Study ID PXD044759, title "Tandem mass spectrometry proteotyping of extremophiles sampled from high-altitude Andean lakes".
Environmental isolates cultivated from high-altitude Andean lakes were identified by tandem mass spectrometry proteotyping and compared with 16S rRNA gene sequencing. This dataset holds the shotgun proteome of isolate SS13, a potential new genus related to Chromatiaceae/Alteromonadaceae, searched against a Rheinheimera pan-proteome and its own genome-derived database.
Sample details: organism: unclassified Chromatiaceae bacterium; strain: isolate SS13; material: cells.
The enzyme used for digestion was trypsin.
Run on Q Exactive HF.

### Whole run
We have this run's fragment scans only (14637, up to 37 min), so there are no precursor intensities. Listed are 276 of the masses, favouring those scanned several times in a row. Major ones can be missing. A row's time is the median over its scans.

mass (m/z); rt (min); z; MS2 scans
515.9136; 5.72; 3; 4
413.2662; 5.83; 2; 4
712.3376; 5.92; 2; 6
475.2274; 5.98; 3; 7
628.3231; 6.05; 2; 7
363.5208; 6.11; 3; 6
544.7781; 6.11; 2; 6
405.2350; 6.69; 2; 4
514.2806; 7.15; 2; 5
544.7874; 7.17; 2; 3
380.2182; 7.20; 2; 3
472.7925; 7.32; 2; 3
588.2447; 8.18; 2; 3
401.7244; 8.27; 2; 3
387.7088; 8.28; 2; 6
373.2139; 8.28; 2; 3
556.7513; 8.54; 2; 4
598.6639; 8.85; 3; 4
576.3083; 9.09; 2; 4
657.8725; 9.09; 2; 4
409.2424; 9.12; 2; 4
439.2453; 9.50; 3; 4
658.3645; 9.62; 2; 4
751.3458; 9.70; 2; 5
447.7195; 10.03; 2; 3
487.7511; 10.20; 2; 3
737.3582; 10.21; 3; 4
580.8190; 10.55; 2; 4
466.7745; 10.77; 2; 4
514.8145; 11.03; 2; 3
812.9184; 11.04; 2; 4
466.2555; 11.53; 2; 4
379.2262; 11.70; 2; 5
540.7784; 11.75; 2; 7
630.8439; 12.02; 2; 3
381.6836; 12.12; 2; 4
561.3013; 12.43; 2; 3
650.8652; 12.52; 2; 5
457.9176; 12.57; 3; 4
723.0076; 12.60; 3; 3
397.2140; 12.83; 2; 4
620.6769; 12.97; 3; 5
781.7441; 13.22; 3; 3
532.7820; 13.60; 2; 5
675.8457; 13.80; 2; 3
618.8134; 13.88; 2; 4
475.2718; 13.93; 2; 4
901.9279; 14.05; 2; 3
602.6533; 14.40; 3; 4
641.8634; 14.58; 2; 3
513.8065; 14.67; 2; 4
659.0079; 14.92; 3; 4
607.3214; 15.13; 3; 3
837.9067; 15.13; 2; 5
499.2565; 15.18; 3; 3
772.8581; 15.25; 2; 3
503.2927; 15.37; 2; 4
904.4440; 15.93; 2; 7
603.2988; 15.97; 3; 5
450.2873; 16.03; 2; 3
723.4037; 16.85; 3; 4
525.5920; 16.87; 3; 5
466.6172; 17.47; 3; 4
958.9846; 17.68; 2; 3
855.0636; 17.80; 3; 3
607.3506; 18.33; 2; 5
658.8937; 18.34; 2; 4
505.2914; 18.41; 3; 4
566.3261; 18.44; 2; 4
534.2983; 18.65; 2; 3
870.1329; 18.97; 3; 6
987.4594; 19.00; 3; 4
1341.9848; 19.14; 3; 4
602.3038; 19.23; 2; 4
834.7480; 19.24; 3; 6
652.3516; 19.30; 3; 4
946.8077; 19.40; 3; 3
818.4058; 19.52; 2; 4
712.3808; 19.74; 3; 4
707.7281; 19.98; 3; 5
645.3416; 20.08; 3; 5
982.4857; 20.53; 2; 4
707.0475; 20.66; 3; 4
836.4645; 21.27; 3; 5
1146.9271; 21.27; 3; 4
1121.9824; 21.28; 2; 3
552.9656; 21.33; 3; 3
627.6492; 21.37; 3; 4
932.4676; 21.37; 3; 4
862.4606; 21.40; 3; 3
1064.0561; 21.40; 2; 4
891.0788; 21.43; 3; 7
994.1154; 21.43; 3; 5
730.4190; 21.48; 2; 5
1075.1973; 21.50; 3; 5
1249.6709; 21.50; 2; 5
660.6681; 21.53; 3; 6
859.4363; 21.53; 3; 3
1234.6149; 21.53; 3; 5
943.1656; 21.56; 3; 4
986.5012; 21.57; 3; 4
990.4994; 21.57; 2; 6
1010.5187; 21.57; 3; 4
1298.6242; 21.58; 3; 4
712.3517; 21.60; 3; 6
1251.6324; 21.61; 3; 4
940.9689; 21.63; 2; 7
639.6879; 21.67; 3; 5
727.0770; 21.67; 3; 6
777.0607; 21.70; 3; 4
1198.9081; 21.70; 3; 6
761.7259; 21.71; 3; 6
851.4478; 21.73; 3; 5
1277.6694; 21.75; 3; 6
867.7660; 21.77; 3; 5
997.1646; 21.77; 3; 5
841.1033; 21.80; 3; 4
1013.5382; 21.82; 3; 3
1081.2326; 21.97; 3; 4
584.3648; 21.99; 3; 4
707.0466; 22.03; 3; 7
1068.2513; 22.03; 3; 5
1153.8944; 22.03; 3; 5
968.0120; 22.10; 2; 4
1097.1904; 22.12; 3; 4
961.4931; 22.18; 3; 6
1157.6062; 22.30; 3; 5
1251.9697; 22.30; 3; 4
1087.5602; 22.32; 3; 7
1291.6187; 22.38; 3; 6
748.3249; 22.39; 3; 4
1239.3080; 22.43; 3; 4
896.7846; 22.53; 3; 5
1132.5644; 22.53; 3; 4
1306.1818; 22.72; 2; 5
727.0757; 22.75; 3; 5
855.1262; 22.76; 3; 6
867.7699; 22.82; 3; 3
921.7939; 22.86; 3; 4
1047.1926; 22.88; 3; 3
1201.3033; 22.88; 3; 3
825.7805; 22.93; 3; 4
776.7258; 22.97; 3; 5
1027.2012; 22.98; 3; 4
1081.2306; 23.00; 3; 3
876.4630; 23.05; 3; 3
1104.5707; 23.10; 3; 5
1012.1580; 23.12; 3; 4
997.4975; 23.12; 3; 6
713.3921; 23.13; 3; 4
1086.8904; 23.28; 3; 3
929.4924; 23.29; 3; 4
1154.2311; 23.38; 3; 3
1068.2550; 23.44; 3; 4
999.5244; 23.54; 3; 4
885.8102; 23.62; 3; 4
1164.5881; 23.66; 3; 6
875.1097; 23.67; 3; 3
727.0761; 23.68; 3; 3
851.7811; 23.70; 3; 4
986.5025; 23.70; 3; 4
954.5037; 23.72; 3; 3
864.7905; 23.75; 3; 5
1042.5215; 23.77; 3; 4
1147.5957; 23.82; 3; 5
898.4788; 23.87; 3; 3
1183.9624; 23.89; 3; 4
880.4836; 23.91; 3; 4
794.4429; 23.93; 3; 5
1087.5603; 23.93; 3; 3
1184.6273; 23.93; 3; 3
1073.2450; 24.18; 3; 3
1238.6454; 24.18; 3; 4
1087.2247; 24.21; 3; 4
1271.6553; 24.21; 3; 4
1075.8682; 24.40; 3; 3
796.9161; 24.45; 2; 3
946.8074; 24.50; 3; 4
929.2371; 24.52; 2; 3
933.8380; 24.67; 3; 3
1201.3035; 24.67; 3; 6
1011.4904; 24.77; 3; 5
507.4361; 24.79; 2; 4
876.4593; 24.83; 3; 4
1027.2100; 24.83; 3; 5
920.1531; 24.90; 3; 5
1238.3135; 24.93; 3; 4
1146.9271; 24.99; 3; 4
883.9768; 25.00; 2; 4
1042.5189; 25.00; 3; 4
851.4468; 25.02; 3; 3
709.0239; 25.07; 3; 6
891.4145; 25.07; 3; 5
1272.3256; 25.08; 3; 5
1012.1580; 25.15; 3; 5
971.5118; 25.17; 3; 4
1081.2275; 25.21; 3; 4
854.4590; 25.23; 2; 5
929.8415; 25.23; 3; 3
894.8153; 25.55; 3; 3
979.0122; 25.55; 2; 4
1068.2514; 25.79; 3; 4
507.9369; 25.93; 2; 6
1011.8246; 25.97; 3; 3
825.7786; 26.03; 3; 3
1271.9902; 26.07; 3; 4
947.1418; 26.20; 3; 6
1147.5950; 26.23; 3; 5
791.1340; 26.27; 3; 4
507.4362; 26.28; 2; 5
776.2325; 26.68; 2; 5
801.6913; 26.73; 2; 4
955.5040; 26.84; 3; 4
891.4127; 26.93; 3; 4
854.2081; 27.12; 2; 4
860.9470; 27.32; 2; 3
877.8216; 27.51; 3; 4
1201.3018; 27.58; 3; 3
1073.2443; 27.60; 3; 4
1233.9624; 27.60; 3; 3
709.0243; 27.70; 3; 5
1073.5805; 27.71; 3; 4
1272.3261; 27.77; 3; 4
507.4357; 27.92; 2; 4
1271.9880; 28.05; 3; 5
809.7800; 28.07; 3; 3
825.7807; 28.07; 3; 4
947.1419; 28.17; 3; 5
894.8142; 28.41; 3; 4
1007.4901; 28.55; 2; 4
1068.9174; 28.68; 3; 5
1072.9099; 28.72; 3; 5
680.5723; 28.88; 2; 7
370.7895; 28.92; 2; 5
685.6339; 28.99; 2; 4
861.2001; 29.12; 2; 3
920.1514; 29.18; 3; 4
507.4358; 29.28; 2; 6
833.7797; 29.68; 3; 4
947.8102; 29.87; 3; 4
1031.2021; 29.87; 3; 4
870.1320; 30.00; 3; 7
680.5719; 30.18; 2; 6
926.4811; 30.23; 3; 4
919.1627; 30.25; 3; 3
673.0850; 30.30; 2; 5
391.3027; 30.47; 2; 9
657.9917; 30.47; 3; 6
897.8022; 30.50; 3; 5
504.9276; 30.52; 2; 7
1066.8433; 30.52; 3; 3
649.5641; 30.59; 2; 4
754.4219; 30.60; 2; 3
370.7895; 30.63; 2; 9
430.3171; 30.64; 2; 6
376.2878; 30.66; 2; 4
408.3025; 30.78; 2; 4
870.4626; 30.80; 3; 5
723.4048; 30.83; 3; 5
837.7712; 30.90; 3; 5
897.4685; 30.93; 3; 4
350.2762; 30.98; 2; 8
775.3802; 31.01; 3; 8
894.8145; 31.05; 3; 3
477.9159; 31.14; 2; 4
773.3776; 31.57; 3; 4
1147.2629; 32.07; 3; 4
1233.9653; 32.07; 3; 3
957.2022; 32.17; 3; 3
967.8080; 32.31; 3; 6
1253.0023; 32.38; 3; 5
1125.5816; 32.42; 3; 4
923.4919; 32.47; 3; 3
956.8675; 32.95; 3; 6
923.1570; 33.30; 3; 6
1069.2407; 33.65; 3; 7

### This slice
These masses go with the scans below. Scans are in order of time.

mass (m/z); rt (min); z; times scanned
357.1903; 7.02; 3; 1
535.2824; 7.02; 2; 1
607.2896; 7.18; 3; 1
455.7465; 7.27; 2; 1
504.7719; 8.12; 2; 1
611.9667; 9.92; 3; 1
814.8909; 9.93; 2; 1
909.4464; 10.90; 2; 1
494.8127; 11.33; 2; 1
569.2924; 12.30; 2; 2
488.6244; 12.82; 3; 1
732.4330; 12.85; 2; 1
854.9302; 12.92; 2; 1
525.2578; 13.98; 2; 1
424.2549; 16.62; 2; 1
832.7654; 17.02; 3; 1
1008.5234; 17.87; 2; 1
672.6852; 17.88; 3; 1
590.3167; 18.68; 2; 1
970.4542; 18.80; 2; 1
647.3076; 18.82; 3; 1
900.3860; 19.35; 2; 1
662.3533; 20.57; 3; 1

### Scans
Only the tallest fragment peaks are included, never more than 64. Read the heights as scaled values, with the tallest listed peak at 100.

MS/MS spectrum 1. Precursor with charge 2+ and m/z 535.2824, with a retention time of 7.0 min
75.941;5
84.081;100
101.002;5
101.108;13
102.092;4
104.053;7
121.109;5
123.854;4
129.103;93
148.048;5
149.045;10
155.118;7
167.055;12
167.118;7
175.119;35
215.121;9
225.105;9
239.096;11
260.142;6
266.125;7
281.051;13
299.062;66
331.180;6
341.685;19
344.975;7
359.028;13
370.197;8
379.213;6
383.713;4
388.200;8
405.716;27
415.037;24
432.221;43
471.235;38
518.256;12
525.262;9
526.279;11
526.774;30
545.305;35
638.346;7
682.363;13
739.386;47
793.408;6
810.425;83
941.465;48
What each peak is: 175.119 y1 +R | 432.221 y4 +GAE | 545.305 y5 +L | 682.363 y6 +H | 341.685 y6^2+ | 739.386 y7 +G | 370.197 y7^2+ | 810.425 y8 +A | 405.716 y8^2+ | 941.465 y9 +M | 471.235 y9^2+ | 260.142 b2 +KM | 331.180 b3 +A | 388.200 b4 +G | 525.262 b5 +H | 638.346 b6 +L | 101.108 a1 | 526.279 precursor-18^2+ | 526.774 precursor-17^2+ | 266.125 internal-AGH | 84.081 imm(K-17) | 104.053 imm(M)
Top candidate: KMAGHLGAER 0.99

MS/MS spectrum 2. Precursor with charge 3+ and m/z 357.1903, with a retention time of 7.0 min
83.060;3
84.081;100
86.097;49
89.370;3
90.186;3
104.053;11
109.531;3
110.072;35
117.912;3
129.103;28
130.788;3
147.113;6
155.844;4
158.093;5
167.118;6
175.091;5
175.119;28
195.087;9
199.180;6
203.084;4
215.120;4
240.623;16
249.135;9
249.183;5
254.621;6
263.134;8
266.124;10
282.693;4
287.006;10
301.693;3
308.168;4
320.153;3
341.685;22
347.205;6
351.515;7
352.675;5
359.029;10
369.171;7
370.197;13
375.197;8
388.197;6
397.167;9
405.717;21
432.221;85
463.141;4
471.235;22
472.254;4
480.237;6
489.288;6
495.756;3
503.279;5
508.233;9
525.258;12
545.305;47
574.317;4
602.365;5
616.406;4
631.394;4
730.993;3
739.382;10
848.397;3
The same neutral mass as scan 1, in a different charge state and at about the same time. The peaks in common include scan 1's y1, y4, y5, y6^2+, y7, y7^2+, y8^2+ and y9^2+.
What each peak is: 175.119 y1 +R | 375.197 y3 +AE | 432.221 y4 +G | 545.305 y5 +L | 341.685 y6^2+ +H | 739.382 y7 +G | 370.197 y7^2+ | 405.717 y8^2+ +A | 471.235 y9^2+ +M | 388.197 b4 | 525.258 b5 +H | 263.134 b5^2+ | 158.093 y1-17 | 508.233 b5-17 | 254.621 b5-17^2+ | 351.515 precursor-17^3+ | 175.091 internal-MA-28 | 195.087 internal-GH | 203.084 internal-MA | 266.124 internal-AGH | 397.167 internal-MAGH | 84.081 imm(K-17) | 86.097 imm(L/I) | 104.053 imm(M) | 110.072 imm(H)
Top candidate: KMAGHLGAER 0.99

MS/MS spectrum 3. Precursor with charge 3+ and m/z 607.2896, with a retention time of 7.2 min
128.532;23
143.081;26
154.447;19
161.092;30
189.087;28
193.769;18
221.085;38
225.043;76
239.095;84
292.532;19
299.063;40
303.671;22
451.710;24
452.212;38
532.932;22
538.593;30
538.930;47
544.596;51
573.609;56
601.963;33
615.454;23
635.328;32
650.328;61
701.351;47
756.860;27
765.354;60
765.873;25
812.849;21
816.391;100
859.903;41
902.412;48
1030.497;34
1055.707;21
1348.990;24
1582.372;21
What each peak is: 650.328 y5 | 765.354 y6 +D | 902.412 y7 +H | 451.710 y7^2+ | 1030.497 y8 +K | 701.351 y11^2+ +DQK | 765.873 y12^2+ +E | 816.391 y13^2+ +T | 544.596 y13^3+ | 859.903 y14^2+ +S | 573.609 y14^3+ | 189.087 b2 +TS | 635.328 y10-17^2+ | 756.860 y12-18^2+ | 161.092 a2
Top candidate: TSTEDQKKHDDFVNR 0.99

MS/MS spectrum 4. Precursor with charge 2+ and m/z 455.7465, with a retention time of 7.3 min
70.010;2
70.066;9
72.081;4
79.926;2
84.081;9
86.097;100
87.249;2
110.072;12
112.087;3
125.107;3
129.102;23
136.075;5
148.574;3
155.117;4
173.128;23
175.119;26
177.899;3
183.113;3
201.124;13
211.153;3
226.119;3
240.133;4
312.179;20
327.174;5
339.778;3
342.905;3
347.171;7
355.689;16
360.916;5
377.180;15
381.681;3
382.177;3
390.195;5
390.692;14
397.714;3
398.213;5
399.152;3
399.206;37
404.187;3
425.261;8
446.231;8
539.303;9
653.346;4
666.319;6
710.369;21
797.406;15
What each peak is: 175.119 y1 +R | 312.179 y2 +H | 425.261 y3 +L | 539.303 y4 +N | 653.346 y5 +N | 327.174 y5^2+ | 710.369 y6 +G | 355.689 y6^2+ | 797.406 y7 +S | 399.206 y7^2+ | 201.124 b2 +LS | 347.171 y6-17^2+ | 390.195 y7-18^2+ | 390.692 y7-17^2+ | 183.113 b2-18 | 240.133 b3-18 | 173.128 a2 | 86.097 imm(L/I) | 110.072 imm(H) | 112.087 imm(R-17)
Top candidate: LSGNNLHR 0.99

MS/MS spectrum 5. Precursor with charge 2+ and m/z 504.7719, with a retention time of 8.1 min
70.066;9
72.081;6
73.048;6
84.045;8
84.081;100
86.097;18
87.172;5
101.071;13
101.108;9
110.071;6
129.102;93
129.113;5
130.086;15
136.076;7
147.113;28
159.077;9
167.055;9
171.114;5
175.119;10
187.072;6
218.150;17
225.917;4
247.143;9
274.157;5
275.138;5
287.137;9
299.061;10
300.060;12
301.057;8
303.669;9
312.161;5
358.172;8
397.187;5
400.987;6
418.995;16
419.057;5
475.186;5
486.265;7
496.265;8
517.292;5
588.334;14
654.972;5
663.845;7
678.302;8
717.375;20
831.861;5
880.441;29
What each peak is: 147.113 y1 +K | 218.150 y2 +A | 517.292 y5 +EGI | 588.334 y6 +A | 717.375 y7 +E | 880.441 y8 +Y | 678.302 b6 | 129.102 y1-18 | 130.086 y1-17 | 274.157 b2-18 | 275.138 b2-17 | 101.108 a1 | 84.045 imm(E-18) | 84.081 imm(K-17) | 86.097 imm(L/I) | 136.076 imm(Y)
Top candidate: KYEAEGIAK 0.99

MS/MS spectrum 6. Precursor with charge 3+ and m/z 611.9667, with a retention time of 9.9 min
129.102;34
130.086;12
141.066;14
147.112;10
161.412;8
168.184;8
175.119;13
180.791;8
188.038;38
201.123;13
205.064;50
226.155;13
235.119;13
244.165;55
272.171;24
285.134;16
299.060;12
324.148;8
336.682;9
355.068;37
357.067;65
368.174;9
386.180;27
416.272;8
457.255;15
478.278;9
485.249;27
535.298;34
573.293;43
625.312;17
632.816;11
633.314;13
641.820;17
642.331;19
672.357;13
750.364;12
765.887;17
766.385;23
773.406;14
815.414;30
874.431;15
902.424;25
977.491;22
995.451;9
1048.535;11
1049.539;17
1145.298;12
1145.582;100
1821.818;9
What each peak is: 147.112 y1 +K | 244.165 y2 +P | 478.278 y4 +PH | 535.298 y5 +G | 672.357 y6 +H | 336.682 y6^2+ | 773.406 y7 +T | 977.491 y9 +GF | 1048.535 y10 +A | 1145.582 y11 +P | 573.293 y11^2+ | 641.820 y12^2+ +H | 765.887 y14^2+ +TF | 815.414 y15^2+ +V | 205.064 b2 +GM(+15.99) | 129.102 y1-18 | 130.086 y1-17 | 226.155 y2-18 | 632.816 y12-18^2+ | 633.314 y12-17^2+ | 141.066 b2-64 | 625.312 b6-64 | 201.123 internal-VT | 235.119 internal-HP | 285.134 internal-FH | 368.174 internal-TFH-18 | 386.180 internal-TFH | 485.249 internal-VTFH | 766.385 y14^2+ M+1
Top candidate: GM(+15.99)VTFHPAGFTHGPHPK 0.99

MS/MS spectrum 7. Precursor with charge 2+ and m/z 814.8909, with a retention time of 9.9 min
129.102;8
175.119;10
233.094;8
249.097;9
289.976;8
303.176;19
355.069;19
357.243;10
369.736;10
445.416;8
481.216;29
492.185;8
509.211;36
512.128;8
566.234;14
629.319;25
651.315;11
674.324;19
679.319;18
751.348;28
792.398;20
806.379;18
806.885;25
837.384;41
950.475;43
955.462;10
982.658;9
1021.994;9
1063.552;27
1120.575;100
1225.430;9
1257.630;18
What each peak is: 175.119 y1 +R | 303.176 y2 +Q | 674.324 y5 +NQE | 837.384 y6 +Y | 950.475 y7 +L | 1063.552 y8 +L | 1120.575 y9 +G | 1257.630 y10 +H | 629.319 y10^2+ | 509.211 b5 | 566.234 b6 +G | 679.319 b7 +L | 792.398 b8 +L | 955.462 b9 +Y | 492.185 b5-17 | 481.216 a5 | 651.315 a7 | 806.379 precursor-17^2+ | 806.885 precursor-17^2+ M+1
Top candidate: AGNEHGLLYNQEQR 0.99

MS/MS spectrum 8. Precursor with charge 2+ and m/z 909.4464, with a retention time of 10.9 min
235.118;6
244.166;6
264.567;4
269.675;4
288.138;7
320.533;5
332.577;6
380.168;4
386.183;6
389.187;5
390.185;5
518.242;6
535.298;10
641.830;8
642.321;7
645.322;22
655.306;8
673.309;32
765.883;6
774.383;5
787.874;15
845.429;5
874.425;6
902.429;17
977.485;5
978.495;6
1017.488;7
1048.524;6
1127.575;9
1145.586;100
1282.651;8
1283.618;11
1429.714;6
Against scan 6, this peptide measures about 16.00 Da lighter. Shared peaks include scan 6's y2, y5, y9, y10, y11, y12^2+ and y14^2+.
What each peak is: 244.166 y2 +PK | 535.298 y5 +GPH | 977.485 y9 | 1048.524 y10 +A | 1145.586 y11 +P | 1282.651 y12 +H | 641.830 y12^2+ | 1429.714 y13 +F | 765.883 y14^2+ +T | 288.138 b3 +GMV | 389.187 b4 +T | 673.309 b6 +FH | 1283.618 b12 | 787.874 b15^2+ +GPH | 1127.575 y11-18 | 518.242 b5-18 | 655.306 b6-18 | 645.322 a6 | 235.118 internal-HP | 386.183 internal-TFH | 978.495 y9 M+1
Top candidate: GMVTFHPAGFTHGPHPK 0.99

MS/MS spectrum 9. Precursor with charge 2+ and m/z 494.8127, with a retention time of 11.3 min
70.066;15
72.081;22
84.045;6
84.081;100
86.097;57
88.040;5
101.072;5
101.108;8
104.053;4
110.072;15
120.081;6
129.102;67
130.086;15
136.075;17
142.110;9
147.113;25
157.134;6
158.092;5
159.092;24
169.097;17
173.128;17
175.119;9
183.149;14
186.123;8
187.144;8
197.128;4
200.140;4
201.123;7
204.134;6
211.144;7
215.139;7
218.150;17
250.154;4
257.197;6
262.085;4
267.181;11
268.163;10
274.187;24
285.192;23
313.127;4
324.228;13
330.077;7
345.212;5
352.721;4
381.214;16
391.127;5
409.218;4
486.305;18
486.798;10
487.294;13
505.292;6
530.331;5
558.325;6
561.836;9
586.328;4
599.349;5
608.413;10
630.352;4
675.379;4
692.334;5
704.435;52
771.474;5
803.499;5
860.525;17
What each peak is: 147.113 y1 +K | 218.150 y2 +A | 381.214 y3 +Y | 704.435 y6 +PIL | 352.721 y6^2+ | 803.499 y7 +V | 860.525 y8 +G | 186.123 b2 +KG | 285.192 b3 +V | 608.413 b6 +PIL | 771.474 b7 +Y | 129.102 y1-18 | 130.086 y1-17 | 200.140 y2-18 | 201.123 y2-17 | 169.097 b2-17 | 267.181 b3-18 | 268.163 b3-17 | 101.108 a1 | 257.197 a3 | 486.305 precursor-17^2+ | 183.149 internal-PI-28 | 197.128 internal-VP | 211.144 internal-PI | 324.228 internal-PIL | 487.294 internal-PILY | 558.325 internal-PILYA | 70.066 imm(P) | 72.081 imm(V) | 84.081 imm(K-17) | 86.097 imm(L/I) | 136.075 imm(Y)
Top candidate: KGVPILYAK 0.99

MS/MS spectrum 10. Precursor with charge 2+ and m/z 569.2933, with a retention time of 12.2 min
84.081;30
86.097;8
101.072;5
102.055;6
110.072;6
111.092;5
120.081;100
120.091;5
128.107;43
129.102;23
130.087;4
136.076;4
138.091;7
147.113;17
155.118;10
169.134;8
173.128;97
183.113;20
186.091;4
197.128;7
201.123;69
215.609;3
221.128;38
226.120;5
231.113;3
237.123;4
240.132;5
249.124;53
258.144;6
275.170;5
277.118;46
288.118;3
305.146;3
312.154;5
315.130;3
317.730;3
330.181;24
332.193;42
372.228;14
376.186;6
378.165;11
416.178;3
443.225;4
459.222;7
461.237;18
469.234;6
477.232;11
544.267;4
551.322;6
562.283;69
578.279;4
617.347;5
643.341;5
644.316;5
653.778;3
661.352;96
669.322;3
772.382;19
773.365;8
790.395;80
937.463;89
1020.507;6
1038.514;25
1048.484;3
What each peak is: 147.113 y1 +K | 275.170 y2 +Q | 332.193 y3 +G | 461.237 y4 +E | 562.283 y5 +T | 661.352 y6 +V | 790.395 y7 +E | 937.463 y8 +F | 469.234 y8^2+ | 1038.514 y9 +T | 201.123 b2 +VT | 477.232 b4 +FE | 129.102 y1-18 | 130.087 y1-17 | 258.144 y2-17 | 443.225 y4-18 | 544.267 y5-18 | 643.341 y6-18 | 772.382 y7-18 | 773.365 y7-17 | 1020.507 y9-18 | 183.113 b2-18 | 330.181 b3-18 | 459.222 b4-18 | 173.128 a2 | 221.128 internal-TF-28 | 231.113 internal-TF-18 | 249.124 internal-TF | 277.118 internal-FE | 288.118 internal-TEG | 315.130 internal-EGQ | 376.186 internal-FEV | 378.165 internal-TFE | 416.178 internal-TEGQ | 84.081 imm(K-17) | 101.072 imm(Q) | 102.055 imm(E) | 120.081 imm(F)
Top candidate: VTFEVTEGQK 0.99

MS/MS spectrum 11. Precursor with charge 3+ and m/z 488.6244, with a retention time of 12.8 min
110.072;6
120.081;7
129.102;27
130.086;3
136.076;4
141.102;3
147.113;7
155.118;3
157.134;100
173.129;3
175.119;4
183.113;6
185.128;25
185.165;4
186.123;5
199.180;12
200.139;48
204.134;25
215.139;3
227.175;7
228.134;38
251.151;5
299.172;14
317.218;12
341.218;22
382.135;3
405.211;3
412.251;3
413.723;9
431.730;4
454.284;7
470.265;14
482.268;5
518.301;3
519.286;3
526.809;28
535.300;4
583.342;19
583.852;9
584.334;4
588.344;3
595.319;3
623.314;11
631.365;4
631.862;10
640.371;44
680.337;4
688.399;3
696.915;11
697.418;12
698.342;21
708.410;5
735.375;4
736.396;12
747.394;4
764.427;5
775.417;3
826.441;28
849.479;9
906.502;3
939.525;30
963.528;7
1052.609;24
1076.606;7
What each peak is: 147.113 y1 +K | 204.134 y2 +G | 317.218 y3 +I | 698.342 y6 +DEH | 826.441 y7 +K | 413.723 y7^2+ | 939.525 y8 +L | 470.265 y8^2+ | 1052.609 y9 +L | 526.809 y9^2+ | 640.371 y11^2+ +NI | 696.915 y12^2+ +L | 185.128 b2 +AL | 299.172 b3 +N | 412.251 b4 +I | 129.102 y1-18 | 130.086 y1-17 | 186.123 y2-18 | 680.337 y6-18 | 405.211 y7-17^2+ | 631.365 y11-18^2+ | 631.862 y11-17^2+ | 688.399 y12-17^2+ | 157.134 a2 | 199.180 internal-IL-28 | 200.139 internal-LN-28 | 227.175 internal-IL | 228.134 internal-LN | 251.151 internal-HI | 341.218 internal-LNI | 382.135 internal-DEH | 110.072 imm(H) | 697.418 y12^2+ M+1
Top candidate: ALNILLKDEHIGK 0.99

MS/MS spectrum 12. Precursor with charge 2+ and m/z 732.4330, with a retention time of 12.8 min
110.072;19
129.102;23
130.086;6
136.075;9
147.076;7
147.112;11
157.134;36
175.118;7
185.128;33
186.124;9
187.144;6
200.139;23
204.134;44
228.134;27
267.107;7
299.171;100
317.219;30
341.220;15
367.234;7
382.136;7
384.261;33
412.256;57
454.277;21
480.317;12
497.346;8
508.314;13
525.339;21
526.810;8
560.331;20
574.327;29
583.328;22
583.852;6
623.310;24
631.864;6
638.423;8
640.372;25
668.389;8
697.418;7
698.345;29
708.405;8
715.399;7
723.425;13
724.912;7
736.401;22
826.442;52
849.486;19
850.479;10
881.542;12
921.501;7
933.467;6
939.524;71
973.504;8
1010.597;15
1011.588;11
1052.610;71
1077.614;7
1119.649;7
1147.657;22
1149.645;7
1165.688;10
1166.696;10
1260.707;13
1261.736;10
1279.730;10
The same neutral mass as scan 11, at another charge and at about the same time. Shared peaks include scan 11's y2, y3, y6, y7, y8, y9, y9^2+ and y11^2+.
What each peak is: 147.112 y1 +K | 204.134 y2 +G | 317.219 y3 +I | 454.277 y4 +H | 698.345 y6 +DE | 826.442 y7 +K | 939.524 y8 +L | 1052.610 y9 +L | 526.810 y9^2+ | 1165.688 y10 +I | 1279.730 y11 +N | 640.372 y11^2+ | 185.128 b2 +AL | 299.171 b3 +N | 412.256 b4 +I | 525.339 b5 +L | 638.423 b6 +L | 881.542 b8 +KD | 1010.597 b9 +E | 1147.657 b10 +H | 574.327 b10^2+ | 129.102 y1-18 | 130.086 y1-17 | 186.124 y2-18 | 1261.736 y11-18 | 631.864 y11-17^2+ | 508.314 b5-17 | 157.134 a2 | 384.261 a4 | 497.346 a5 | 1119.649 a10 | 723.425 precursor-18^2+ | 200.139 internal-LN-28 | 228.134 internal-LN | 267.107 internal-EH | 341.220 internal-LNI | 382.136 internal-DEH | 110.072 imm(H) | 1166.696 y10 M+1
Top candidate: ALNILLKDEHIGK 0.99

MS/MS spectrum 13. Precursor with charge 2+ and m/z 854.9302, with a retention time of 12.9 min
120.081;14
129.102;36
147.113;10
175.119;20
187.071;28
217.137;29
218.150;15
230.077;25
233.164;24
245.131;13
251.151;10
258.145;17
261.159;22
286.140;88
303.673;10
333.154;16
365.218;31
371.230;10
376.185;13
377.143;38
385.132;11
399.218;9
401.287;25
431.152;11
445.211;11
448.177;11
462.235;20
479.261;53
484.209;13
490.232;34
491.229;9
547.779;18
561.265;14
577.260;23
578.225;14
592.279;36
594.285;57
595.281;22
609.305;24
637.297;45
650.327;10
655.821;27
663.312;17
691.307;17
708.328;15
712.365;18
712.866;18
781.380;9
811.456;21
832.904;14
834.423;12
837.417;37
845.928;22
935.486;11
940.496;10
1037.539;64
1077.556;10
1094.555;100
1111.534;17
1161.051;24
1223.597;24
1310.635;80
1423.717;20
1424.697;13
What each peak is: 175.119 y1 +R | 401.287 y3 +IL | 811.456 y7 | 940.496 y8 +E | 1037.539 y9 +P | 1094.555 y10 +G | 547.779 y10^2+ | 1223.597 y11 +E | 1310.635 y12 +S | 655.821 y12^2+ | 1423.717 y13 +I | 712.365 y13^2+ | 187.071 b2 +GE | 286.140 b3 +V | 399.218 b4 +I | 462.235 y8-17^2+ | 258.145 a3 | 371.230 a4 | 845.928 precursor-18^2+ | 479.261 internal-HDIL | 712.866 y13^2+ M+1
Top candidate: GEVISEGPESAHDILR 0.99

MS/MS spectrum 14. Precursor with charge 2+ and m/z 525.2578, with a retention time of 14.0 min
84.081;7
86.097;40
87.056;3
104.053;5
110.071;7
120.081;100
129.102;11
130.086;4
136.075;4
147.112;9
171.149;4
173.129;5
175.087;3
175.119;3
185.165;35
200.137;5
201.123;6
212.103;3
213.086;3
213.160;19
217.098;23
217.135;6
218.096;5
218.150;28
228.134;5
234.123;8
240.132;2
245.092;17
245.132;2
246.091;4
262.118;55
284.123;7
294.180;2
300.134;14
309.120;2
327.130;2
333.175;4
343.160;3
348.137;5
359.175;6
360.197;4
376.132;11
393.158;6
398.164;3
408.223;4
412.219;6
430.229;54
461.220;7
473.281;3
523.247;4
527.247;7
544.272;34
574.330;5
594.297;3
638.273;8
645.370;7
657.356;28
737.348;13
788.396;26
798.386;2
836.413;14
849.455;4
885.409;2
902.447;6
What each peak is: 147.112 y1 +K | 218.150 y2 +A | 333.175 y3 +D | 430.229 y4 +P | 544.272 y5 +N | 657.356 y6 +L | 788.396 y7 +M | 902.447 y8 +N | 262.118 b2 +FN | 393.158 b3 +M | 129.102 y1-18 | 130.086 y1-17 | 200.137 y2-18 | 201.123 y2-17 | 412.219 y4-18 | 527.247 y5-17 | 245.092 b2-17 | 376.132 b3-17 | 234.123 a2 | 212.103 internal-NP | 213.086 internal-PD | 217.135 internal-ML-28 | 218.096 internal-NM-28 | 228.134 internal-LN | 245.132 internal-ML | 246.091 internal-NM | 284.123 internal-PDA | 327.130 internal-NPD | 359.175 internal-NML | 398.164 internal-NPDA | 84.081 imm(K-17) | 86.097 imm(L/I) | 87.056 imm(N) | 104.053 imm(M) | 120.081 imm(F)
Top candidate: FNMLNPDAK 0.99

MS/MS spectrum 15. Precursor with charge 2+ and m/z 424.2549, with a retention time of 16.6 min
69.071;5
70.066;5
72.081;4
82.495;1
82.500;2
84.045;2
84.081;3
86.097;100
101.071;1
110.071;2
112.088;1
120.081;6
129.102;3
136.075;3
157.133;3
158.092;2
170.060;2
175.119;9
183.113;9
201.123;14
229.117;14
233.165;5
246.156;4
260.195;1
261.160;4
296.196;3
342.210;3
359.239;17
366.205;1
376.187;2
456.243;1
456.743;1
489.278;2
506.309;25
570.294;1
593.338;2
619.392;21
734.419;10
What each peak is: 175.119 y1 +R | 246.156 y2 +A | 359.239 y3 +L | 506.309 y4 +F | 619.392 y5 +I | 734.419 y6 +D | 229.117 b2 +ID | 158.092 y1-17 | 342.210 y3-17 | 201.123 a2 | 233.165 internal-IF-28 | 261.160 internal-IF | 376.187 internal-DIF | 86.097 imm(L/I) | 112.088 imm(R-17) | 120.081 imm(F)
Top candidate: IDIFLAR 0.98

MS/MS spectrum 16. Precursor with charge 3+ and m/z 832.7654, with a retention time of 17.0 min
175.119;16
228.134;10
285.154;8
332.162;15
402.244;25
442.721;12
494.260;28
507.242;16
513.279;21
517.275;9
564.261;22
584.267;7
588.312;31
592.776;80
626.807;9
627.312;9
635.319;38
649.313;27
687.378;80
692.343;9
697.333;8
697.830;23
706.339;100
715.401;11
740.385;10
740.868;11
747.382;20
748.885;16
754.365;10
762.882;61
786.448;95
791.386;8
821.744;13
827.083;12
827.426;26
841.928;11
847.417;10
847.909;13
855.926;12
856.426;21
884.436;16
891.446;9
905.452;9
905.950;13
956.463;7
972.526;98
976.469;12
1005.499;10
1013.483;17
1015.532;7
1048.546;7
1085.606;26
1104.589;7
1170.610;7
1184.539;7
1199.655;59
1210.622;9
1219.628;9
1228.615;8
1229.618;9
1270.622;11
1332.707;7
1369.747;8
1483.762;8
What each peak is: 175.119 y1 +R | 402.244 y3 +NI | 517.275 y4 +D | 588.312 y5 +A | 687.378 y6 +V | 786.448 y7 +V | 972.526 y8 +W | 1085.606 y9 +L | 1199.655 y10 +N | 1369.747 y12 +GI | 513.279 b4 | 747.382 b6 +FS | 884.436 b7 +H | 442.721 b7^2+ | 1013.483 b8 +E | 507.242 b8^2+ | 564.261 b9^2+ +N | 1184.539 b10 +G | 592.776 b10^2+ | 649.313 b11^2+ +I | 706.339 b12^2+ +N | 762.882 b13^2+ +L | 855.926 b14^2+ +W | 905.452 b15^2+ +V | 584.267 b10-17^2+ | 697.333 b12-18^2+ | 697.830 b12-17^2+ | 754.365 b13-17^2+ | 847.417 b14-17^2+ | 827.083 precursor-17^3+ | 228.134 internal-IN | 285.154 internal-NGI | 856.426 b14^2+ M+1 | 905.950 b15^2+ M+1
Top candidate: IRQDFSHENGINLWVVADNIR 0.99

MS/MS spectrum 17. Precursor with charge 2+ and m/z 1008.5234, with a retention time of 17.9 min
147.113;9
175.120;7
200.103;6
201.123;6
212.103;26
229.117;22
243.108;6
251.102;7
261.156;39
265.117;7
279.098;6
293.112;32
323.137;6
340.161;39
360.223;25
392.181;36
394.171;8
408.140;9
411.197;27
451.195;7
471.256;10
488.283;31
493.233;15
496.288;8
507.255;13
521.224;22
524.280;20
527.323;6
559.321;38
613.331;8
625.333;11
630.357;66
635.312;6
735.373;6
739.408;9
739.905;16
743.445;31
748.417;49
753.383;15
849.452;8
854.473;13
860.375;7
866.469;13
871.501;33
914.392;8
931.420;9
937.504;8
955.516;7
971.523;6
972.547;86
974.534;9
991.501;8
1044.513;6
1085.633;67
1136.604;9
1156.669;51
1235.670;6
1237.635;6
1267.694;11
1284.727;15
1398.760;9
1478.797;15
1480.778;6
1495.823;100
What each peak is: 147.113 y1 +K | 261.156 y2 +N | 360.223 y3 +V | 488.283 y4 +Q | 559.321 y5 +A | 630.357 y6 +A | 743.445 y7 +I | 871.501 y8 +Q | 972.547 y9 +T | 1085.633 y10 +L | 1156.669 y11 +A | 229.117 b2 +LD | 392.181 b3 +Y | 860.375 b7 | 931.420 b8 +A | 471.256 y4-17 | 613.331 y6-17 | 854.473 y8-17 | 955.516 y9-17 | 1267.694 y12-18 | 1478.797 y14-18 | 739.905 y14-18^2+ | 914.392 b8-17 | 201.123 a2 | 200.103 internal-AQ | 212.103 internal-PN | 251.102 internal-DY-28 | 279.098 internal-DY | 340.161 internal-QPN
Top candidate: LDYQPNEALTQIAAQVNK 0.99

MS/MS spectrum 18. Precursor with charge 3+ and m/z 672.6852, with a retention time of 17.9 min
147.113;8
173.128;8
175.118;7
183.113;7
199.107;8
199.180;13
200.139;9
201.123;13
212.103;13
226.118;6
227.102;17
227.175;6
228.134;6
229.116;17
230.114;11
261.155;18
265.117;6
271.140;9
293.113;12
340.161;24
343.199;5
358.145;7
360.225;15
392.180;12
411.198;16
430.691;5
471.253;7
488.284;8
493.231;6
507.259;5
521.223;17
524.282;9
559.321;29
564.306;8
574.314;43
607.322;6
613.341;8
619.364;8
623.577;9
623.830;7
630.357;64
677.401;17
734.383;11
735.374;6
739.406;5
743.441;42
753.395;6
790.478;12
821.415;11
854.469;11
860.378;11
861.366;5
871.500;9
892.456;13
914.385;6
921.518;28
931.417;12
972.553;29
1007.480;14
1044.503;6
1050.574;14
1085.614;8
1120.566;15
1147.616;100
The same neutral mass as scan 17, in a different charge state and at about the same time. The peaks in common include that scan's y2, y3, y4, y5, y6, y7, y8 and y9.
What each peak is: 147.113 y1 +K | 261.155 y2 +N | 360.225 y3 +V | 488.284 y4 +Q | 559.321 y5 +A | 630.357 y6 +A | 743.441 y7 +I | 871.500 y8 +Q | 972.553 y9 +T | 229.116 b2 +LD | 392.180 b3 +Y | 860.378 b7 | 931.417 b8 +A | 1044.503 b9 +L | 343.199 y3-17 | 471.253 y4-17 | 854.469 y8-17 | 914.385 b8-17 | 201.123 a2 | 271.140 internal-AAQ | 340.161 internal-QPN
Top candidate: LDYQPNEALTQIAAQVNK 0.99

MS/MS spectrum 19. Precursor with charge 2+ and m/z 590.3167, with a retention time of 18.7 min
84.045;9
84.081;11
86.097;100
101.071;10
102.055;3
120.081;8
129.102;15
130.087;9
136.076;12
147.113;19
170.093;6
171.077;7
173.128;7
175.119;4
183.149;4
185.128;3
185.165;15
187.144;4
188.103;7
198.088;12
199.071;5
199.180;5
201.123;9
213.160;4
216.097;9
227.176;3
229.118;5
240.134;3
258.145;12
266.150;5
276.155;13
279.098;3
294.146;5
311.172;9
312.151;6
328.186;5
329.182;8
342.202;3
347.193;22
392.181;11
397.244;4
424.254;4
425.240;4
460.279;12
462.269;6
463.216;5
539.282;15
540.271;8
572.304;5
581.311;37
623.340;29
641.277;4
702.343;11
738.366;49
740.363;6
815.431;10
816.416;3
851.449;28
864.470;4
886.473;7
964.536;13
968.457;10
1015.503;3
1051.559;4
What each peak is: 147.113 y1 +K | 276.155 y2 +E | 347.193 y3 +A | 460.279 y4 +L | 623.340 y5 +Y | 738.366 y6 +D | 851.449 y7 +L | 964.536 y8 +L | 1051.559 y9 +S | 216.097 b2 +QS | 329.182 b3 +L | 129.102 y1-18 | 130.087 y1-17 | 258.145 y2-18 | 198.088 b2-18 | 199.071 b2-17 | 311.172 b3-18 | 312.151 b3-17 | 424.254 b4-18 | 425.240 b4-17 | 539.282 b5-18 | 540.271 b5-17 | 702.343 b6-18 | 815.431 b7-18 | 816.416 b7-17 | 886.473 b8-18 | 1015.503 b9-18 | 101.071 a1 | 188.103 a2 | 581.311 precursor-18^2+ | 173.128 internal-SL-28 | 185.128 internal-LA | 199.180 internal-LL-28 | 201.123 internal-SL | 227.176 internal-LL | 229.118 internal-LD | 279.098 internal-DY | 342.202 internal-LLD | 392.181 internal-LDY | 463.216 internal-DYLA | 84.045 imm(E-18) | 84.081 imm(K-17) | 86.097 imm(L/I) | 102.055 imm(E) | 136.076 imm(Y)
Top candidate: QSLLDYLAEK 0.99

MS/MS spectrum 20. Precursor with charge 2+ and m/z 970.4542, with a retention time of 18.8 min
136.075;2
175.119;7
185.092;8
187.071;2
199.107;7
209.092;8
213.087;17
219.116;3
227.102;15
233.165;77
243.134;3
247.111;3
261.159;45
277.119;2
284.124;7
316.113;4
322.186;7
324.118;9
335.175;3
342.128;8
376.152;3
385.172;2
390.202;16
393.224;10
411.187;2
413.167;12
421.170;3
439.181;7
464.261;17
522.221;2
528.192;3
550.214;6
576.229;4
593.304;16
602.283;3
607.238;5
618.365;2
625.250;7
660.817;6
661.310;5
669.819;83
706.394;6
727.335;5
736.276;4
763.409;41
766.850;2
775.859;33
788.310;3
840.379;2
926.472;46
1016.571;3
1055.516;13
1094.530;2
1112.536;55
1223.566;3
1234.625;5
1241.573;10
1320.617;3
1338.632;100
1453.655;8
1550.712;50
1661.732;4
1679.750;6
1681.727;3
What each peak is: 175.119 y1 +R | 322.186 y2 +F | 393.224 y3 +A | 464.261 y4 +A | 593.304 y5 +E | 706.394 y6 +L | 763.409 y7 +G | 926.472 y8 +Y | 1055.516 y9 +E | 1112.536 y10 +G | 1241.573 y11 +E | 1338.632 y12 +P | 669.819 y12^2+ | 1453.655 y13 +D | 727.335 y13^2+ | 1550.712 y14 +P | 775.859 y14^2+ | 1679.750 y15 +E | 840.379 y15^2+ | 261.159 b2 +FI | 390.202 b3 +E | 602.283 b5 +PD | 1094.530 y10-18 | 1223.566 y11-18 | 1320.617 y12-18 | 660.817 y12-18^2+ | 661.310 y12-17^2+ | 766.850 y14-18^2+ | 1661.732 y15-18 | 233.165 a2 | 185.092 internal-PD-28 | 187.071 internal-EG | 199.107 internal-EP-28 | 209.092 internal-EP-18 | 213.087 internal-PD | 227.102 internal-EP | 243.134 internal-IE | 284.124 internal-PEG | 316.113 internal-EGE | 324.118 internal-EPD-18 | 342.128 internal-EPD | 413.167 internal-PEGE | 439.181 internal-EPDP | 576.229 internal-PEGEY | 625.250 internal-PDPEGE | 136.075 imm(Y)
Top candidate: FIEPDPEGEYGLEAAFR 0.99

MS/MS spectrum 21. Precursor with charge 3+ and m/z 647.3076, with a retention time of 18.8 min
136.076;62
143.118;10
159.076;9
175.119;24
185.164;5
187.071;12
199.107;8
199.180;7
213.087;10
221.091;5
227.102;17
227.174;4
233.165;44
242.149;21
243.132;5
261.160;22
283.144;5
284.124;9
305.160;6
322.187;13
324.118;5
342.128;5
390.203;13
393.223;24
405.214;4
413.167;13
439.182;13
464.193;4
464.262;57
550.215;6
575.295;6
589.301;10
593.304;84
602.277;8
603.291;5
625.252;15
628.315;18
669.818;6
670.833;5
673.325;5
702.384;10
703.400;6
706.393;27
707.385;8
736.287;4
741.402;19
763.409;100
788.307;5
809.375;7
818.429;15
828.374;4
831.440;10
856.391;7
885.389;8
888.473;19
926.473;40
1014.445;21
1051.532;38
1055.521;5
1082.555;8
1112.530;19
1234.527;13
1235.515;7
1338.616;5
Same neutral mass as scan 20, at another charge and at about the same time. Shared peaks include that scan's y5, y6, y7, y8, y9, y10, y12 and y12^2+.
What each peak is: 175.119 y1 +R | 322.187 y2 +F | 393.223 y3 +A | 464.262 y4 +A | 593.304 y5 +E | 706.393 y6 +L | 763.409 y7 +G | 926.473 y8 +Y | 1055.521 y9 +E | 1112.530 y10 +G | 1338.616 y12 +PE | 669.818 y12^2+ | 261.160 b2 +FI | 390.203 b3 +E | 602.277 b5 +PD | 828.374 b7 +PE | 885.389 b8 +G | 1014.445 b9 +E | 1234.527 b11 +YG | 305.160 y2-17 | 575.295 y5-18 | 233.165 a2 | 159.076 internal-EG-28 | 187.071 internal-EG | 199.107 internal-EP-28 | 213.087 internal-PD | 221.091 internal-YG | 227.102 internal-EP | 243.132 internal-IE | 284.124 internal-PEG | 324.118 internal-EPD-18 | 342.128 internal-EPD | 413.167 internal-PEGE | 439.182 internal-EPDP | 136.076 imm(Y)
Top candidate: FIEPDPEGEYGLEAAFR 0.99

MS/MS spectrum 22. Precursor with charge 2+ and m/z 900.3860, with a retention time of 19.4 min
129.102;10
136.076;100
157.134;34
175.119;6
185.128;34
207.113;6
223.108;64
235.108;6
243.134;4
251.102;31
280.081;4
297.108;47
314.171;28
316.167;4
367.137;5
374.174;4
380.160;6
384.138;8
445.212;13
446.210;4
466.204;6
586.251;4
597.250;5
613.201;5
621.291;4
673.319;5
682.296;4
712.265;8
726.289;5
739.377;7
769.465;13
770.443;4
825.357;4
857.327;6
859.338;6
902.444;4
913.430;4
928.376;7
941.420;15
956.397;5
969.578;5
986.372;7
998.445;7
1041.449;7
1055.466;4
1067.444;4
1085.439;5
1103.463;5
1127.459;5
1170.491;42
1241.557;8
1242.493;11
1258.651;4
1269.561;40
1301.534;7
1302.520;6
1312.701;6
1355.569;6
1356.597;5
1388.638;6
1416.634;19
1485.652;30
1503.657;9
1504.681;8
What each peak is: 297.108 y2 +YD | 384.138 y3 +S | 859.338 y8 | 1127.459 y10 +MH | 1242.493 y11 +D | 1355.569 y12 +I | 185.128 b2 +AL | 314.171 b3 +E | 445.212 b4 +M | 673.319 b6 +ID | 941.420 b8 +MH | 998.445 b9 +G | 1055.466 b10 +G | 1170.491 b11 +D | 1269.561 b12 +V | 1416.634 b13 +F | 1503.657 b14 +S | 1485.652 b14-18 | 157.134 a2 | 913.430 a8 | 1241.557 a12 | 1388.638 a13 | 207.113 internal-FS-28 | 223.108 internal-SY-28 | 235.108 internal-FS | 243.134 internal-LE | 251.102 internal-SY | 367.137 internal-HGGD | 374.174 internal-LEM | 136.076 imm(Y)
Top candidate: ALEMIDMHGGDVFSYD 0.99

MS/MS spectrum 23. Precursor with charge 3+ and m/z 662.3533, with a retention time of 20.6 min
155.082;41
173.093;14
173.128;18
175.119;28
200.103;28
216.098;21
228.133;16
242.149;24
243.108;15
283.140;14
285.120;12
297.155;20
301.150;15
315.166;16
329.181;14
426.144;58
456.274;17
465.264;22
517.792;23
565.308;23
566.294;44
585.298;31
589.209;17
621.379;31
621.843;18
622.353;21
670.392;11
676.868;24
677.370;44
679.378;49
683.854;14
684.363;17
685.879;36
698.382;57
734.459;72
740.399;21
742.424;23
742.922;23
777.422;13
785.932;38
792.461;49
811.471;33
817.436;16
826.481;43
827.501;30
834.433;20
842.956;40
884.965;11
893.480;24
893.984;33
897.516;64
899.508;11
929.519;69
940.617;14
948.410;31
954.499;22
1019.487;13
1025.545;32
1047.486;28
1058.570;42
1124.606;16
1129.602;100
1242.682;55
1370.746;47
What each peak is: 566.294 y4 | 679.378 y5 +I | 792.461 y6 +L | 929.519 y7 +H | 465.264 y7^2+ | 1058.570 y8 +E | 1129.602 y9 +A | 565.308 y9^2+ | 1242.682 y10 +I | 621.843 y10^2+ | 1370.746 y11 +Q | 685.879 y11^2+ | 742.424 y12^2+ +I | 785.932 y13^2+ +S | 842.956 y14^2+ +N | 893.480 y15^2+ +T | 200.103 b3 +GAA | 301.150 b4 +T | 676.868 y11-18^2+ | 677.370 y11-17^2+ | 777.422 y13-17^2+ | 834.433 y14-17^2+ | 884.965 y15-17^2+ | 283.140 b4-18 | 155.082 internal-AT-18 | 173.093 internal-AT | 216.098 internal-TN | 242.149 internal-IQ | 297.155 internal-NSI-18 | 315.166 internal-NSI | 329.181 internal-SIQ | 742.922 y12^2+ M+1 | 893.984 y15^2+ M+1
Top candidate: GAATNSIQIAEHLIRDYL 0.99

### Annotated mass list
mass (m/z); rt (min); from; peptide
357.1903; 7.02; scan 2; KMAGHLGAER
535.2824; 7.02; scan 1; KMAGHLGAER
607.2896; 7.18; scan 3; TSTEDQKKHDDFVNR
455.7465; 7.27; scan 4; LSGNNLHR
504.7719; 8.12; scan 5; KYEAEGIAK
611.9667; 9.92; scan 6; GM(+15.99)VTFHPAGFTHGPHPK
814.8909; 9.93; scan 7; AGNEHGLLYNQEQR
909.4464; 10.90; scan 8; GMVTFHPAGFTHGPHPK
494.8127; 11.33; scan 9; KGVPILYAK
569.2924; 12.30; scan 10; VTFEVTEGQK
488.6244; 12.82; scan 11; ALNILLKDEHIGK
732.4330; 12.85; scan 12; ALNILLKDEHIGK
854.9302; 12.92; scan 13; GEVISEGPESAHDILR
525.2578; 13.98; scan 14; FNMLNPDAK
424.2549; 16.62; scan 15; IDIFLAR
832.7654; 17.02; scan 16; IRQDFSHENGINLWVVADNIR
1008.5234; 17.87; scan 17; LDYQPNEALTQIAAQVNK
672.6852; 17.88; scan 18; LDYQPNEALTQIAAQVNK
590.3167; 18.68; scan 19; QSLLDYLAEK
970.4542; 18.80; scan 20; FIEPDPEGEYGLEAAFR
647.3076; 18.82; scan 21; FIEPDPEGEYGLEAAFR
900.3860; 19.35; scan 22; ALEMIDMHGGDVFSYD
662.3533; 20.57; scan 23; GAATNSIQIAEHLIRDYL